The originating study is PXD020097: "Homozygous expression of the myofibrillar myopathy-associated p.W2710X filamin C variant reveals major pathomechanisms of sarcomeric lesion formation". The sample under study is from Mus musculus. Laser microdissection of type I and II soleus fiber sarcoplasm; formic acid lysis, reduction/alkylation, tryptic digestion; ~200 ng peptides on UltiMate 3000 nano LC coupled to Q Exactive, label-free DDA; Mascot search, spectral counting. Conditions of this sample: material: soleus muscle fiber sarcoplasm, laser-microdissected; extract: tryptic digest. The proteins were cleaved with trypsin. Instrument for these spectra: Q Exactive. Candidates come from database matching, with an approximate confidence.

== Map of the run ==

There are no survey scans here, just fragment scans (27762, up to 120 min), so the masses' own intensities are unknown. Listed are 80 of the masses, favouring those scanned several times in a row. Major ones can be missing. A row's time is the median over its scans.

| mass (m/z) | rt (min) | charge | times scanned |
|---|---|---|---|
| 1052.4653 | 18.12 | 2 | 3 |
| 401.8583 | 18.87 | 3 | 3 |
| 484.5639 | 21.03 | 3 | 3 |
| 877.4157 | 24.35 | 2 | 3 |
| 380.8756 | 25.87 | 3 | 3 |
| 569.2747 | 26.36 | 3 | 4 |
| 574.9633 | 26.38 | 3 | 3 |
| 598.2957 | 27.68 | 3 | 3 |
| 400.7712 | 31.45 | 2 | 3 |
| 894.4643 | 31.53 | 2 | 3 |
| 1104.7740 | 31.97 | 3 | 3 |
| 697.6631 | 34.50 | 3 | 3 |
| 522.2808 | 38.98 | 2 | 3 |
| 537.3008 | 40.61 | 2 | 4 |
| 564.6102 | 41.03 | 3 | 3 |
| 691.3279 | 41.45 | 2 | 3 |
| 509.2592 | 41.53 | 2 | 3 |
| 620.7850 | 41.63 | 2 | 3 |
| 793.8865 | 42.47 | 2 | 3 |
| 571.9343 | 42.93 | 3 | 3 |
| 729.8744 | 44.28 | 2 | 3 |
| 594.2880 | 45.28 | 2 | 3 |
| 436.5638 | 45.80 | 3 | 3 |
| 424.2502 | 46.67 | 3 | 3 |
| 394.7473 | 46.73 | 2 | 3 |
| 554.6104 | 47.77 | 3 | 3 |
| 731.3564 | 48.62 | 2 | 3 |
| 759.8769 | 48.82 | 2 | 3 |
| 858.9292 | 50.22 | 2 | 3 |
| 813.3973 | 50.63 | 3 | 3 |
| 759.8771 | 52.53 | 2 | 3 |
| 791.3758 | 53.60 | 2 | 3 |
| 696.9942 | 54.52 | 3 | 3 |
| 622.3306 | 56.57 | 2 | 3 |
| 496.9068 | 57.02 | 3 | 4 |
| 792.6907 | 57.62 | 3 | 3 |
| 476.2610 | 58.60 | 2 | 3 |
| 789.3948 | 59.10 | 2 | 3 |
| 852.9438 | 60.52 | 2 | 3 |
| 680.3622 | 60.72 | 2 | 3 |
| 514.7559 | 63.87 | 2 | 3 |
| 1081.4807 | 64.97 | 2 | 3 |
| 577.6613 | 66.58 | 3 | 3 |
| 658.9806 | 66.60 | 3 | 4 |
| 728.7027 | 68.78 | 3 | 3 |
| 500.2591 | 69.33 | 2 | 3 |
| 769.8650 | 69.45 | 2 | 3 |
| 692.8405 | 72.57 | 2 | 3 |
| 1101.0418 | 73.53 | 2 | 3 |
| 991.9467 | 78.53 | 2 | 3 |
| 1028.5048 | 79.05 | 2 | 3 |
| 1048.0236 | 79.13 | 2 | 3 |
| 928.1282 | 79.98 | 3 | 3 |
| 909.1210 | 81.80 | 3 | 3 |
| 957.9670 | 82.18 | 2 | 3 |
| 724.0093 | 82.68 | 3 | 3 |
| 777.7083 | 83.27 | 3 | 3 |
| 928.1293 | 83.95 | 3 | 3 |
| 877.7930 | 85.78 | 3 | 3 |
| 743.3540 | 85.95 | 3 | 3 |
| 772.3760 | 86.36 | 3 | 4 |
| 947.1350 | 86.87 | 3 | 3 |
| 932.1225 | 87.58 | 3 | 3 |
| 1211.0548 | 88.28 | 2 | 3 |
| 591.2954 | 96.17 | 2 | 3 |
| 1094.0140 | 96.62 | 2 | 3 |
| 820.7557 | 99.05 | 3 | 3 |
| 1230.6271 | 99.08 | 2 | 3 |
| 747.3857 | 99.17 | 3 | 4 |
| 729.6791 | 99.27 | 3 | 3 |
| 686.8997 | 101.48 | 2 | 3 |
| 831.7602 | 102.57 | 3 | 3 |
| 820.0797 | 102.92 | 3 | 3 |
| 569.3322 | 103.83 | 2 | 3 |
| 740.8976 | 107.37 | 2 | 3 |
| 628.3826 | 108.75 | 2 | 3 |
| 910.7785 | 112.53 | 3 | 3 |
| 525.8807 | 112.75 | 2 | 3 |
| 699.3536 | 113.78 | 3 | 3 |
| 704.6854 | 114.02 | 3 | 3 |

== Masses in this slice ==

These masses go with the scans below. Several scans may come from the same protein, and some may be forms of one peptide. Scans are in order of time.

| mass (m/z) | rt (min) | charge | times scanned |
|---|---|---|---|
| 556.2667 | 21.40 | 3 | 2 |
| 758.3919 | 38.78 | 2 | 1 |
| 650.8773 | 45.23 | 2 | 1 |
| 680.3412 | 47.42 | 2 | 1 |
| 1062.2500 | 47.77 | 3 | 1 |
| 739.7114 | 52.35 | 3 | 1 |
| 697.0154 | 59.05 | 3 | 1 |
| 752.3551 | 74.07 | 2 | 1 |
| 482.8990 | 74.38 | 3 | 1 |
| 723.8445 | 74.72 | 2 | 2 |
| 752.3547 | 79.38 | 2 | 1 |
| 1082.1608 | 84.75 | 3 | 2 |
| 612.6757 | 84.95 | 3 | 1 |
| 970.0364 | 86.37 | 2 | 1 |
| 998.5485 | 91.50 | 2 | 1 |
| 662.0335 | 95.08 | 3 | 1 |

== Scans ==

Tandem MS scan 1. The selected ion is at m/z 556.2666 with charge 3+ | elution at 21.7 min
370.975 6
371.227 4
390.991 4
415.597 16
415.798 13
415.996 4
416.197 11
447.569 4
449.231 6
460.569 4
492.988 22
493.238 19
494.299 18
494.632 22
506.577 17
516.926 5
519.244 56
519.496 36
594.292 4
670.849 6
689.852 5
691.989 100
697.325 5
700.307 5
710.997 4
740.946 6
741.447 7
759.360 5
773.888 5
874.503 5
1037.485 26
Best candidate: no peptide assigned

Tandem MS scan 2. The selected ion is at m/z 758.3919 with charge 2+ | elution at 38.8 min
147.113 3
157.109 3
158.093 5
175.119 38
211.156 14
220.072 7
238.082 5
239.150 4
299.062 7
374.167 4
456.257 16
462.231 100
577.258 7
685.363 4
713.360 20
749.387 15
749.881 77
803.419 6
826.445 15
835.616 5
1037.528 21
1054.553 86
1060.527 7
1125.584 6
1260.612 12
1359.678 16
Best candidate: RVAEQELLDASER - 99%
Source protein: Myosin-4 (Myh4, Q5SX39)
Interpreted peaks: [(157.11, "y1-H2O"), (158.09, "y1-NH3"), (175.12, "y1"), (239.15, "b2-NH3"), (374.17, "y3-NH3"), (456.26, "b4"), (462.23, "y4"), (577.26, "y5"), (685.36, "a6"), (713.36, "b6"), (749.39, "precursor-H2O++"), (749.88, "precursor-NH3++"), (826.45, "b7"), (1037.53, "b9-NH3"), (1054.55, "b9"), (1060.53, "y9"), (1125.58, "b10"), (1260.61, "y11"), (1359.68, "y12")]

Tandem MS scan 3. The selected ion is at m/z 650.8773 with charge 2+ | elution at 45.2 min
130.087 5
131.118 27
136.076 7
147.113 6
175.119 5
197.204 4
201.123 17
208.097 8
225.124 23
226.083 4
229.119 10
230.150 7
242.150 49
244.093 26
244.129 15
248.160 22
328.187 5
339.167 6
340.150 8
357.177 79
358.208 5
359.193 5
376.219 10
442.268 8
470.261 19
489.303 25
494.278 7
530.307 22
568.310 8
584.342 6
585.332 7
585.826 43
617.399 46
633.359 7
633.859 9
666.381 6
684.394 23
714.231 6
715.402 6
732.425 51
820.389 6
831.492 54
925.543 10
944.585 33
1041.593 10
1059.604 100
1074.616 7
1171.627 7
Best candidate: LQDLVDKLQTK - 99%
Source protein: Myosin-4 (Myh4, Q5SX39)
Interpreted peaks: [(130.09, "y1-NH3"), (147.11, "y1"), (201.12, "DL-CO internal"), (225.12, "b2-NH3"), (229.12, "DL internal"), (230.15, "y2-H2O"), (242.15, "b2"), (244.09, "QD internal"), (244.13, "DK internal"), (248.16, "y2"), (328.19, "DLV internal"), (339.17, "b3-H2O"), (340.15, "b3-NH3"), (357.18, "b3"), (358.21, "y3-H2O"), (359.19, "y3-NH3"), (376.22, "y3"), (442.27, "a4"), (470.26, "b4"), (489.30, "y4"), (530.31, "y9++"), (585.33, "y10-H2O++"), (585.83, "y10-NH3++"), (617.40, "y5"), (715.40, "y6-NH3"), (732.43, "y6"), (831.49, "y7"), (925.54, "b8"), (944.59, "y8"), (1041.59, "y9-H2O"), (1059.60, "y9")]

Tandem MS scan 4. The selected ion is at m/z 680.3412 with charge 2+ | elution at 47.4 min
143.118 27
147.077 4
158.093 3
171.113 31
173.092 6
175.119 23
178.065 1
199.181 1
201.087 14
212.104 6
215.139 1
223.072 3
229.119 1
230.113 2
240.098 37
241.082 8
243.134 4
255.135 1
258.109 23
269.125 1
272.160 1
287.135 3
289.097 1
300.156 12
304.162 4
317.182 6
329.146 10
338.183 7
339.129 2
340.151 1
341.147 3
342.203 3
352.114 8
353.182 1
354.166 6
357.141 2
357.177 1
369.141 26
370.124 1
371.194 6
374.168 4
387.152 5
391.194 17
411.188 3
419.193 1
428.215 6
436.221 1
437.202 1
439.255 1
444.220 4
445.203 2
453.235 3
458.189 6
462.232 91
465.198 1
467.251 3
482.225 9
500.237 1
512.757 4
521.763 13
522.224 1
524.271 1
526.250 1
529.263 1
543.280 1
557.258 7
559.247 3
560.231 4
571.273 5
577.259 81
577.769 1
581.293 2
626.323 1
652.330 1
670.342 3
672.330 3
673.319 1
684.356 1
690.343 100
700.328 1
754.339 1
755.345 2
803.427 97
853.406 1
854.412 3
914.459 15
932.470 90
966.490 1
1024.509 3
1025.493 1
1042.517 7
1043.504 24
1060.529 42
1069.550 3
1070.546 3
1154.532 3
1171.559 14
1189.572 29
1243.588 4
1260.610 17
Compared with scan 2, the neutral mass is about 156.10 Da lighter. The peaks in common include that scan's y1, y4, y5, y9 and y11. Shifted by that mass: that scan's b4 to 300.16 (b3 here), b6 to 557.26 (b5 here), b7 to 670.34 (b6 here).
Best candidate: VAEQELLDASER - 99%
Source protein: Myosin-4 (Myh4, Q5SX39)
Interpreted peaks: [(143.12, "a2"), (158.09, "y1-NH3"), (171.11, "b2"), (173.09, "AE-CO internal"), (175.12, "y1"), (201.09, "AE internal"), (215.14, "EL-CO internal"), (229.12, "LD internal"), (230.11, "EQ-CO internal"), (240.10, "EQ-H2O internal"), (243.13, "EL internal"), (258.11, "EQ internal"), (272.16, "a3"), (287.14, "y2-NH3"), (300.16, "b3"), (304.16, "y2"), (329.15, "AEQ internal"), (342.20, "LLD internal"), (353.18, "QEL-H2O internal"), (369.14, "EQE-H2O internal"), (371.19, "QEL internal"), (374.17, "y3-NH3"), (387.15, "EQE internal"), (391.19, "y3"), (411.19, "b4-NH3"), (428.22, "b4"), (444.22, "y4-H2O"), (445.20, "y4-NH3"), (458.19, "AEQE internal"), (462.23, "y4"), (500.24, "EQEL internal"), (521.76, "y9-H2O++"), (529.26, "a5"), (557.26, "b5"), (559.25, "y5-H2O"), (560.23, "y5-NH3"), (577.26, "y5"), (652.33, "b6-H2O"), (670.34, "b6"), (672.33, "y6-H2O"), (673.32, "y6-NH3"), (690.34, "y6"), (803.43, "y7"), (914.46, "y8-H2O"), (932.47, "y8"), (1042.52, "y9-H2O"), (1043.50, "y9-NH3"), (1060.53, "y9"), (1171.56, "y10-H2O"), (1189.57, "y10"), (1243.59, "y11-NH3"), (1260.61, "y11")]

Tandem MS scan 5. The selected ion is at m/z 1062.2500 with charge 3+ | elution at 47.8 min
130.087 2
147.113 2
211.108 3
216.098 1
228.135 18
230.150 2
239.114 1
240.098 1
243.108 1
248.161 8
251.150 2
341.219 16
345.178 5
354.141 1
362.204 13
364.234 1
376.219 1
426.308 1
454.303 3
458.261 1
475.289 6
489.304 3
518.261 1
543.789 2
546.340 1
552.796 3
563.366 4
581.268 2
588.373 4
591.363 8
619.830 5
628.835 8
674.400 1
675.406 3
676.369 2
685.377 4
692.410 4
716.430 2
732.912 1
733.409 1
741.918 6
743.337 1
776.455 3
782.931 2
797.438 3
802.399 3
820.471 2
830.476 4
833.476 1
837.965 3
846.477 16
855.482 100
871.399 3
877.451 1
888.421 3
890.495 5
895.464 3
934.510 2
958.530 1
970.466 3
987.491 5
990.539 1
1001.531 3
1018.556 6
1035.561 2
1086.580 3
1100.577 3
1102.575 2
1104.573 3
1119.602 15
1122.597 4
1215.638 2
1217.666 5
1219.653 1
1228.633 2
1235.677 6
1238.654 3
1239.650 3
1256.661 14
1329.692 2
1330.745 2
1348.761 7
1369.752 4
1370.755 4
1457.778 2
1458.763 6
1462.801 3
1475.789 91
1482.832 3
Best candidate: NIMKSLIIELSKENSLITQFTSFVAVEK picked at isotope +2 - 50%
Source protein: Protein mono-ADP-ribosyltransferase PARP4 (Parp4, E9PYK3), if the peptide is right
Interpreted peaks: [(130.09, "y1-NH3"), (147.11, "y1"), (211.11, "b2-NH3"), (228.14, "b2"), (619.83, "y11-H2O++"), (628.84, "y11++"), (674.40, "y6-H2O"), (675.41, "y6-H2O isotope"), (676.37, "y12-H2O++"), (685.38, "y12++"), (692.41, "y6"), (732.91, "y13-H2O++"), (733.41, "y13-NH3++"), (741.92, "y13++"), (1238.65, "y11-H2O"), (1239.65, "y11-NH3"), (1256.66, "y11"), (1348.76, "y24++"), (1369.75, "y12"), (1370.76, "y12 isotope"), (1482.83, "y13")]

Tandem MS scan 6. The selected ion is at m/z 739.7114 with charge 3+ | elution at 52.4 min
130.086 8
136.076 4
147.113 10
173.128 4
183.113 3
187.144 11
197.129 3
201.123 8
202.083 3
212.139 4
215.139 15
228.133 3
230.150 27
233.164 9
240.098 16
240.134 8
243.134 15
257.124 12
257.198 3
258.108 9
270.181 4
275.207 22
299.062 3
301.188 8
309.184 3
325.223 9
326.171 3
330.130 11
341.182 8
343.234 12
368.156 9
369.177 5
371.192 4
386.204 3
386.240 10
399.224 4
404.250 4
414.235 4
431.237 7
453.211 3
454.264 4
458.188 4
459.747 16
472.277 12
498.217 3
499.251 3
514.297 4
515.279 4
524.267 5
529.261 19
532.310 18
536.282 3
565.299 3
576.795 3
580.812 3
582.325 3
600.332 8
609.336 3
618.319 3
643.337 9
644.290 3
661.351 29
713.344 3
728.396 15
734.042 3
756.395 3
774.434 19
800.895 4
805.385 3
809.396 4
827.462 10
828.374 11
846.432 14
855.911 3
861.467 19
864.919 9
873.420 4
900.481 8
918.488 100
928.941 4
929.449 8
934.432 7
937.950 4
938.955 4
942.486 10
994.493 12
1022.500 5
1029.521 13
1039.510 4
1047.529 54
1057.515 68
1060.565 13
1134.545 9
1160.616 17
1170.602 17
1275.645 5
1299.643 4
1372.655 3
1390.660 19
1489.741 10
Best candidate: TKLEQQVDDLEGSLEQEKK - 99%
Source protein: Myosin-4 (Myh4, Q5SX39) (or a close relative)
Interpreted peaks: [(130.09, "y1-NH3"), (147.11, "y1"), (173.13, "SL-CO internal"), (183.11, "SL-H2O internal"), (201.12, "SL internal"), (212.14, "b2-H2O"), (215.14, "LE-CO internal"), (228.13, "QV internal"), (230.15, "b2"), (240.10, "EQ-H2O internal"), (243.13, "LE internal"), (257.12, "QQ internal"), (257.20, "y2-H2O"), (258.11, "EQ internal"), (275.21, "y2"), (325.22, "b3-H2O"), (330.13, "VDD internal"), (343.23, "b3"), (371.19, "LEQ internal"), (386.20, "QEK internal"), (386.24, "y3-H2O"), (404.25, "y3"), (414.24, "b7++"), (431.24, "y7++"), (454.26, "b4-H2O"), (458.19, "QVDD internal"), (459.75, "y8++"), (472.28, "b4"), (499.25, "LEQQ internal"), (514.30, "y4-H2O"), (515.28, "y4-NH3"), (524.27, "y9++"), (529.26, "b9++"), (532.31, "y4"), (576.80, "b10-H2O++"), (580.81, "y10++"), (582.33, "b5-H2O"), (600.33, "b5"), (643.34, "y5-H2O"), (661.35, "y5"), (713.34, "b13-H2O++"), (728.40, "b6"), (734.04, "precursor-NH3+++"), (774.43, "y6"), (800.90, "y14-NH3++"), (809.40, "y14++"), (827.46, "b7"), (861.47, "y7"), (864.92, "y15-NH3++"), (900.48, "y8-H2O"), (918.49, "y8"), (928.94, "y16-H2O++"), (929.45, "y16-H2O++ isotope"), (937.95, "y16++"), (942.49, "b8"), (994.49, "y17++"), (1029.52, "y9-H2O"), (1039.51, "b9-H2O"), (1047.53, "y9"), (1057.52, "b9"), (1160.62, "y10"), (1170.60, "b10"), (1275.65, "y11"), (1299.64, "b11"), (1372.66, "y12-H2O"), (1390.66, "y12"), (1489.74, "y13")]

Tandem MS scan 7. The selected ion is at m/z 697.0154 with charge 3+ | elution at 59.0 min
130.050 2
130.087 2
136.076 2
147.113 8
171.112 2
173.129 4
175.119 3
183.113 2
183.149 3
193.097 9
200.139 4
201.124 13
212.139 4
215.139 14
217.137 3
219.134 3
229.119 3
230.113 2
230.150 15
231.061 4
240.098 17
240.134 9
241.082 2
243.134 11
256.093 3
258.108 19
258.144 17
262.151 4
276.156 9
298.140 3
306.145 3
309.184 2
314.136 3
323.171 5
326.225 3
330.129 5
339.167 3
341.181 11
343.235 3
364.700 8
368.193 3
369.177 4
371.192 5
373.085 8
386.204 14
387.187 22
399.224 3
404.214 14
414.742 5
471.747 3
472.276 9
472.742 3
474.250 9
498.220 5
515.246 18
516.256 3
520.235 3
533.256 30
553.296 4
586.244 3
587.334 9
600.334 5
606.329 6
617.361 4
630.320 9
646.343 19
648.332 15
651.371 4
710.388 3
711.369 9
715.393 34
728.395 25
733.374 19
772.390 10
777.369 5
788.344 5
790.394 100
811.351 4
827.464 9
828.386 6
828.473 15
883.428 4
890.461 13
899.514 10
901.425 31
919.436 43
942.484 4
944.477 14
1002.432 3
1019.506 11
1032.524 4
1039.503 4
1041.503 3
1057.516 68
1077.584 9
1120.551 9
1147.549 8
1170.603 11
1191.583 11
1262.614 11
Compared with scan 6, this peptide measures about 128.09 Da lighter. The peaks in common include scan 6's b4, b5, b6, b7, b8, b9, b10 and y1. Moved by the same mass: that scan's y3 to 276.16 (y2 here), y4 to 404.21 (y3 here), y5 to 533.26 (y4 here), y6 to 646.34 (y5 here), y7 to 733.37 (y6 here).
Best candidate: TKLEQQVDDLEGSLEQEK - 99%
Source protein: Myosin-4 (Myh4, Q5SX39) (or a close relative)
Interpreted peaks: [(130.09, "y1-NH3"), (147.11, "y1"), (173.13, "SL-CO internal"), (183.11, "SL-H2O internal"), (201.12, "SL internal"), (212.14, "b2-H2O"), (215.14, "LE-CO internal"), (229.12, "DL internal"), (230.11, "EQ-CO internal"), (230.15, "b2"), (231.06, "DD internal"), (240.10, "EQ-H2O internal"), (243.13, "LE internal"), (258.11, "EQ internal"), (258.14, "y2-H2O"), (276.16, "y2"), (330.13, "VDD internal"), (343.24, "b3"), (364.70, "b6++"), (371.19, "LEQ internal"), (386.20, "y3-H2O"), (387.19, "y3-NH3"), (404.21, "y3"), (471.75, "b8++"), (472.28, "b4"), (515.25, "y4-H2O"), (533.26, "y4"), (600.33, "b5"), (646.34, "y5"), (710.39, "b6-H2O"), (711.37, "b6-NH3"), (728.40, "b6"), (733.37, "y6"), (772.39, "y7-H2O"), (790.39, "y7"), (827.46, "b7"), (901.43, "y8-H2O"), (919.44, "y8"), (942.48, "b8"), (1032.52, "y9"), (1039.50, "b9-H2O"), (1057.52, "b9"), (1147.55, "y10"), (1170.60, "b10")]

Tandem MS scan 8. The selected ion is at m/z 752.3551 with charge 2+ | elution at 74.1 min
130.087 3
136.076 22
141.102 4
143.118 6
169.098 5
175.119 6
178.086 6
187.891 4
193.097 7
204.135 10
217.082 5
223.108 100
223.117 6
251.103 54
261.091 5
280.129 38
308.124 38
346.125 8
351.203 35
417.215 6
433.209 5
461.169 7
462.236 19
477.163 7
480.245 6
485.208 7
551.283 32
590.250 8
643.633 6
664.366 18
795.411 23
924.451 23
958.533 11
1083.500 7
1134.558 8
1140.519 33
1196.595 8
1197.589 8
Best candidate: unassigned

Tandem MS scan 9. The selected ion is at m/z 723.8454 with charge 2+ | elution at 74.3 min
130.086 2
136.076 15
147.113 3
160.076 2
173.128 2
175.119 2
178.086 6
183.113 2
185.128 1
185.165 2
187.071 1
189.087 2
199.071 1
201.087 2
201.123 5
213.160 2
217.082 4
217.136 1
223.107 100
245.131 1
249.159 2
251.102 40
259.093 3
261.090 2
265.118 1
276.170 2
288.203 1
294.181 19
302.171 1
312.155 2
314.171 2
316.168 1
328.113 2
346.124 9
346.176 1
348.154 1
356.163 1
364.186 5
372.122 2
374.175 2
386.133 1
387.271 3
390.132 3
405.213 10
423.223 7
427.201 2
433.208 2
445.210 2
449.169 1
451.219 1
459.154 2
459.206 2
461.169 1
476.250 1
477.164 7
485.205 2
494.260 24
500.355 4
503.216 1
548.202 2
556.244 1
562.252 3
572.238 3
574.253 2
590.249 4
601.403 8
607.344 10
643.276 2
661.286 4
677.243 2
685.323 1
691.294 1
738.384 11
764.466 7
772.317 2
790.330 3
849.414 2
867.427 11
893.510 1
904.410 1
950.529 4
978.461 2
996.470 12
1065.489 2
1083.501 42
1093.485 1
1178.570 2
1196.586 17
Best candidate: SYLSEEMIAEFK - 99%
Source protein: Troponin C, skeletal muscle (Tnnc2, P20801)
Interpreted peaks: [(130.09, "y1-NH3"), (136.08, "imm. Y"), (147.11, "y1"), (173.13, "LS-CO internal"), (183.11, "LS-H2O internal"), (185.13, "IA internal"), (189.09, "SE-CO internal"), (199.07, "SE-H2O internal"), (201.09, "AE internal"), (201.12, "LS internal"), (217.08, "SE internal"), (217.14, "MI-CO internal"), (223.11, "a2"), (245.13, "MI internal"), (251.10, "b2"), (259.09, "EE internal"), (261.09, "EM internal"), (276.17, "y2-H2O"), (294.18, "y2"), (314.17, "IAE internal"), (316.17, "MIA internal"), (328.11, "SEE-H2O internal"), (346.12, "SEE internal"), (346.18, "b3-H2O"), (348.15, "AEF internal"), (356.16, "EMI-H2O internal"), (364.19, "b3"), (372.12, "EEM-H2O internal"), (374.18, "EMI internal"), (390.13, "EEM internal"), (405.21, "y3-H2O"), (423.22, "y3"), (433.21, "b4-H2O"), (445.21, "EMIA internal"), (451.22, "b4"), (459.21, "LSEE internal"), (476.25, "y4-H2O"), (477.16, "SEEM internal"), (494.26, "y4"), (503.22, "EEMI internal"), (562.25, "b5-H2O"), (607.34, "y5"), (691.29, "b6-H2O"), (738.38, "y6"), (849.41, "y7-H2O"), (867.43, "y7"), (978.46, "y8-H2O"), (996.47, "y8"), (1065.49, "y9-H2O"), (1083.50, "y9"), (1178.57, "y10-H2O"), (1196.59, "y10")]

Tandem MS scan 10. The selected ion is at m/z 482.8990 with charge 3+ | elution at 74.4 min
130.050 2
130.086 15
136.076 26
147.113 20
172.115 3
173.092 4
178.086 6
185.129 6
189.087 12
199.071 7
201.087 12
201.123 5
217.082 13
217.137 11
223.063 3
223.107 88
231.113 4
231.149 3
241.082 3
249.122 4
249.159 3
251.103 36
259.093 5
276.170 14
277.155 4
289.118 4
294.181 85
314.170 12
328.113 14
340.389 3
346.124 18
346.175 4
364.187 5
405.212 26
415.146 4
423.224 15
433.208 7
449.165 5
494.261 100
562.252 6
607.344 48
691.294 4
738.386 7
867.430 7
The same neutral mass as scan 9, at another charge and at about the same time. The peaks in common include scan 9's b3, y1, y2, y3, y4, y5, y6 and y7.
Best candidate: SYLSEEMIAEFK - 99%
Source protein: Troponin C, skeletal muscle (Tnnc2, P20801)
Interpreted peaks: [(130.09, "y1-NH3"), (136.08, "imm. Y"), (147.11, "y1"), (173.09, "AE-CO internal"), (185.13, "IA internal"), (189.09, "SE-CO internal"), (199.07, "SE-H2O internal"), (201.09, "AE internal"), (201.12, "LS internal"), (217.08, "SE internal"), (223.11, "a2"), (241.08, "EE-H2O internal"), (251.10, "b2"), (259.09, "EE internal"), (276.17, "y2-H2O"), (277.16, "y2-NH3"), (294.18, "y2"), (314.17, "IAE internal"), (328.11, "SEE-H2O internal"), (346.12, "SEE internal"), (346.18, "b3-H2O"), (364.19, "b3"), (405.21, "y3-H2O"), (423.22, "y3"), (433.21, "b4-H2O"), (494.26, "y4"), (562.25, "b5-H2O"), (607.34, "y5"), (691.29, "b6-H2O"), (738.39, "y6"), (867.43, "y7")]

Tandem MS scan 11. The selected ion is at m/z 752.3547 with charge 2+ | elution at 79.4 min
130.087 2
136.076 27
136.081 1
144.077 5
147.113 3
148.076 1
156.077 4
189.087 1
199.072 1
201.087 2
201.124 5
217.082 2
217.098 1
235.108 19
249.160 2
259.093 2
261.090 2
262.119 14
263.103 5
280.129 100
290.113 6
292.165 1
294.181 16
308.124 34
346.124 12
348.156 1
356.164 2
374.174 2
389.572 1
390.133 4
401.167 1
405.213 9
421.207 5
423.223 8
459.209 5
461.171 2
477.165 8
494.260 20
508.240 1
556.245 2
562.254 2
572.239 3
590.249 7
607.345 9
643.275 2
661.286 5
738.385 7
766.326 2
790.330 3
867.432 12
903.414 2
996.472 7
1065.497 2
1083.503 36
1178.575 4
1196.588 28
Relative to scan 9, the neutral mass is about 57.02 Da heavier. Shared peaks include that scan's y3, y4, y5, y6, y7, y8, y9 and y10. Moved by the same mass: that scan's b2 to 308.12, b3 to 421.21, b4 to 508.24.
Best candidate: (+57.02)-SYLSEEMIAEFK - 65%
Source protein: Troponin C, skeletal muscle (Tnnc2, P20801), if the peptide is right
Interpreted peaks: [(130.09, "y1-NH3"), (136.08, "imm. Y"), (147.11, "y1"), (189.09, "SE-CO internal"), (199.07, "SE-H2O internal"), (201.09, "AE internal"), (201.12, "LS internal"), (217.08, "SE internal"), (259.09, "EE internal"), (261.09, "EM internal"), (280.13, "a2"), (290.11, "b2-H2O"), (294.18, "y2"), (308.12, "b2"), (346.12, "SEE internal"), (348.16, "AEF internal"), (356.16, "EMI-H2O internal"), (374.17, "EMI internal"), (390.13, "EEM internal"), (405.21, "y3-H2O"), (421.21, "b3"), (423.22, "y3"), (459.21, "LSEE internal"), (477.17, "SEEM internal"), (494.26, "y4"), (508.24, "b4"), (607.35, "y5"), (738.39, "y6"), (766.33, "b6"), (867.43, "y7"), (996.47, "y8"), (1065.50, "y9-H2O"), (1083.50, "y9"), (1178.58, "y10-H2O"), (1196.59, "y10")]

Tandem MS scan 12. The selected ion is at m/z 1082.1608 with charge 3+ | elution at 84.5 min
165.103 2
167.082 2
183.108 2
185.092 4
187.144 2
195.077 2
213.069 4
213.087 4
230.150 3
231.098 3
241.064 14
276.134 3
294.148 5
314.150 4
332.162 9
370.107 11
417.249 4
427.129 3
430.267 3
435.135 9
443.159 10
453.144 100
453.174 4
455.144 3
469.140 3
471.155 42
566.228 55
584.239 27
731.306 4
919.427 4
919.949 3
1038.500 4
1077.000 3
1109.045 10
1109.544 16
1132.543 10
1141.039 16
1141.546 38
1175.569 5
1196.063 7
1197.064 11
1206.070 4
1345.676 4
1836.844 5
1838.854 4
Best candidate: unidentified

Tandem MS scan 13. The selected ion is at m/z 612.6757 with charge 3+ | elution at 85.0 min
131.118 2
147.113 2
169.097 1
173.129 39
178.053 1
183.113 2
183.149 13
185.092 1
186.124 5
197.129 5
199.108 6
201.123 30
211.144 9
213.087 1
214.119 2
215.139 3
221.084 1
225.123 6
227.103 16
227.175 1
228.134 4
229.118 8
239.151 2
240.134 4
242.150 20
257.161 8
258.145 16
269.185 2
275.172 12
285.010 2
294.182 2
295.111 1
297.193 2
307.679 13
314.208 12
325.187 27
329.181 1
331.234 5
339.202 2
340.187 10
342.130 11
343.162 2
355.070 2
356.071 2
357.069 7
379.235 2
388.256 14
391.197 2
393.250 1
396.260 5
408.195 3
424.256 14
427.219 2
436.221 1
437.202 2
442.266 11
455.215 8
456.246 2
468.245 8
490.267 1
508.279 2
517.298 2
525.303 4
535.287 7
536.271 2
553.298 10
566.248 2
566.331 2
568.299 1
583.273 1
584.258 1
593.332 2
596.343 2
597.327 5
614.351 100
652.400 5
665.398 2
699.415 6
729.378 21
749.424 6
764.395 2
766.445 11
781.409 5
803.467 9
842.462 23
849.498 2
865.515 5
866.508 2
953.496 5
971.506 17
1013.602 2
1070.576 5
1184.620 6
Best candidate: none found

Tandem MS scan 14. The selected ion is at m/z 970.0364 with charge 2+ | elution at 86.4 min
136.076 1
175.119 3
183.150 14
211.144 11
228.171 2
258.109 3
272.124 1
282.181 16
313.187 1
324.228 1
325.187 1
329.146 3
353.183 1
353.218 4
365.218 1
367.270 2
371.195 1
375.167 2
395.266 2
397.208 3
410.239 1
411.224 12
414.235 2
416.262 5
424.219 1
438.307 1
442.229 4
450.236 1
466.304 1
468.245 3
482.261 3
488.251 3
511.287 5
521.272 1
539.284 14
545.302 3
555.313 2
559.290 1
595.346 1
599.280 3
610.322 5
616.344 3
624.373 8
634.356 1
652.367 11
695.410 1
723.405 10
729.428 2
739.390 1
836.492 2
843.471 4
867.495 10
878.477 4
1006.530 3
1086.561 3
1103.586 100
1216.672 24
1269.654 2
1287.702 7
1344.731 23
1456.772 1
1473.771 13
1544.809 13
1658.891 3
Best candidate: IAPLAEGALPYNLAELQR - 98%
Source protein: Electrogenic aspartate/glutamate antiporter SLC25A12, mitochondrial (Slc25a12, Q8BH59)
Interpreted peaks: [(136.08, "imm. Y"), (175.12, "y1"), (183.15, "PL-CO internal"), (211.14, "PL internal"), (258.11, "AEG internal"), (282.18, "b3"), (329.15, "AEGA internal"), (353.18, "ELQ-H2O internal"), (353.22, "APLA internal"), (367.27, "a4"), (371.20, "ELQ internal"), (375.17, "PYN internal"), (395.27, "b4"), (411.22, "PLAE internal"), (416.26, "y3"), (438.31, "a5"), (442.23, "AELQ internal"), (466.30, "b5"), (468.25, "PLAEG internal"), (488.25, "LPYN internal"), (539.28, "PLAEGA internal"), (545.30, "y4"), (559.29, "PYNLA internal"), (595.35, "b6"), (616.34, "y5"), (624.37, "a7"), (634.36, "b7-H2O"), (652.37, "b7"), (695.41, "a8"), (723.41, "b8"), (729.43, "y6"), (836.49, "b9"), (843.47, "y7"), (1006.53, "y8"), (1086.56, "y9-NH3"), (1103.59, "y9"), (1216.67, "y10"), (1287.70, "y11"), (1344.73, "y12"), (1473.77, "y13"), (1544.81, "y14")]

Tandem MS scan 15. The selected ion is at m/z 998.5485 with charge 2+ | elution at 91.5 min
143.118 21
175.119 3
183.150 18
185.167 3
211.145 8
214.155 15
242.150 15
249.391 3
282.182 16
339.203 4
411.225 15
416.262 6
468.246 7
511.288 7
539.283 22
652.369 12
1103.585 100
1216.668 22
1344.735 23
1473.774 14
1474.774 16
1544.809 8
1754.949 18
Compared with scan 14, the neutral mass is about 57.02 Da heavier. The peaks in common include that scan's y1, y3, y9, y10, y12, y13 and y14. Shifted by that mass: that scan's b3 to 339.20, b6 to 652.37.
Best candidate: (+57.02)-IAPLAEGALPYNLAELQR - 70%
Source protein: Electrogenic aspartate/glutamate antiporter SLC25A12, mitochondrial (Slc25a12, Q8BH59), if the peptide is right
Interpreted peaks: [(143.12, "a1"), (175.12, "y1"), (183.15, "PL-CO internal"), (211.15, "PL internal"), (214.16, "a2"), (242.15, "b2"), (282.18, "APL internal"), (339.20, "b3"), (411.23, "PLAE internal"), (416.26, "y3"), (468.25, "PLAEG internal"), (539.28, "PLAEGA internal"), (652.37, "b6"), (1103.59, "y9"), (1216.67, "y10"), (1344.74, "y12"), (1473.77, "y13"), (1474.77, "y13 isotope"), (1544.81, "y14"), (1754.95, "y16")]

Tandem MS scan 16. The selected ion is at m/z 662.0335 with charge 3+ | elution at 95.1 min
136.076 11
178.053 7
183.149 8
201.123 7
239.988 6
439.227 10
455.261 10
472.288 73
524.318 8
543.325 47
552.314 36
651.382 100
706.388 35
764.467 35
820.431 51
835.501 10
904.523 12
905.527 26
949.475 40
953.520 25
Best candidate: (+57.02)-LPNGLVIASLENYAPLSR - 75%
Source protein: Cytochrome b-c1 complex subunit 2, mitochondrial (Uqcrc2, Q9DB77), if the peptide is right
Interpreted peaks: [(136.08, "imm. Y"), (201.12, "SL internal"), (439.23, "b4"), (455.26, "y4-NH3"), (472.29, "y4"), (524.32, "a5"), (543.33, "y5"), (552.31, "b5"), (651.38, "b6"), (706.39, "y6"), (764.47, "b7"), (820.43, "y7"), (835.50, "b8"), (904.52, "b9-H2O"), (949.48, "y8")]

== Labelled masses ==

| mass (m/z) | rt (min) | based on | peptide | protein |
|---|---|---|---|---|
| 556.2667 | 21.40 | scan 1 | unknown | - |
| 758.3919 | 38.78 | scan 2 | RVAEQELLDASER | Myh4 |
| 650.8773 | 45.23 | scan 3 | LQDLVDKLQTK | Myh4 |
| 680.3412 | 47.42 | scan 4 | VAEQELLDASER | Myh4 |
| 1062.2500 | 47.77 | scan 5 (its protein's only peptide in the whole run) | NIMKSLIIELSKENSLITQFTSFVAVEK picked at isotope +2 (uncertain) | Parp4, if the peptide is right (rests on one peptide) |
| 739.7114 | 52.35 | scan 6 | TKLEQQVDDLEGSLEQEKK | Myh4 (or a close relative) |
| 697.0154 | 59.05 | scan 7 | TKLEQQVDDLEGSLEQEK | Myh4 (or a close relative) |
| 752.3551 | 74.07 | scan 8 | unknown | - |
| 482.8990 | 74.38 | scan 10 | SYLSEEMIAEFK | Tnnc2 |
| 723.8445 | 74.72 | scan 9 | SYLSEEMIAEFK | Tnnc2 |
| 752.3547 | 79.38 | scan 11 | (+57.02)-SYLSEEMIAEFK (uncertain) | Tnnc2, if the peptide is right |
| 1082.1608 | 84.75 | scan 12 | unknown | - |
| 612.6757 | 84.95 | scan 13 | unknown | - |
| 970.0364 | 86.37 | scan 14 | IAPLAEGALPYNLAELQR | Slc25a12 |
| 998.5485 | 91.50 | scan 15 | (+57.02)-IAPLAEGALPYNLAELQR (uncertain) | Slc25a12, if the peptide is right |
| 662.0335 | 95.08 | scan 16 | (+57.02)-LPNGLVIASLENYAPLSR (uncertain) | Uqcrc2, if the peptide is right |

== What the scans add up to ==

- Scans 2, 3, 4, 6 and 7: 5 peptides of Myosin-4 (Myh4, Q5SX39). These scans cover residues 1029-1047, 1704-1716 and 1868-1878 of its 1939 residues. 2 of the peptides could also come from a close relative.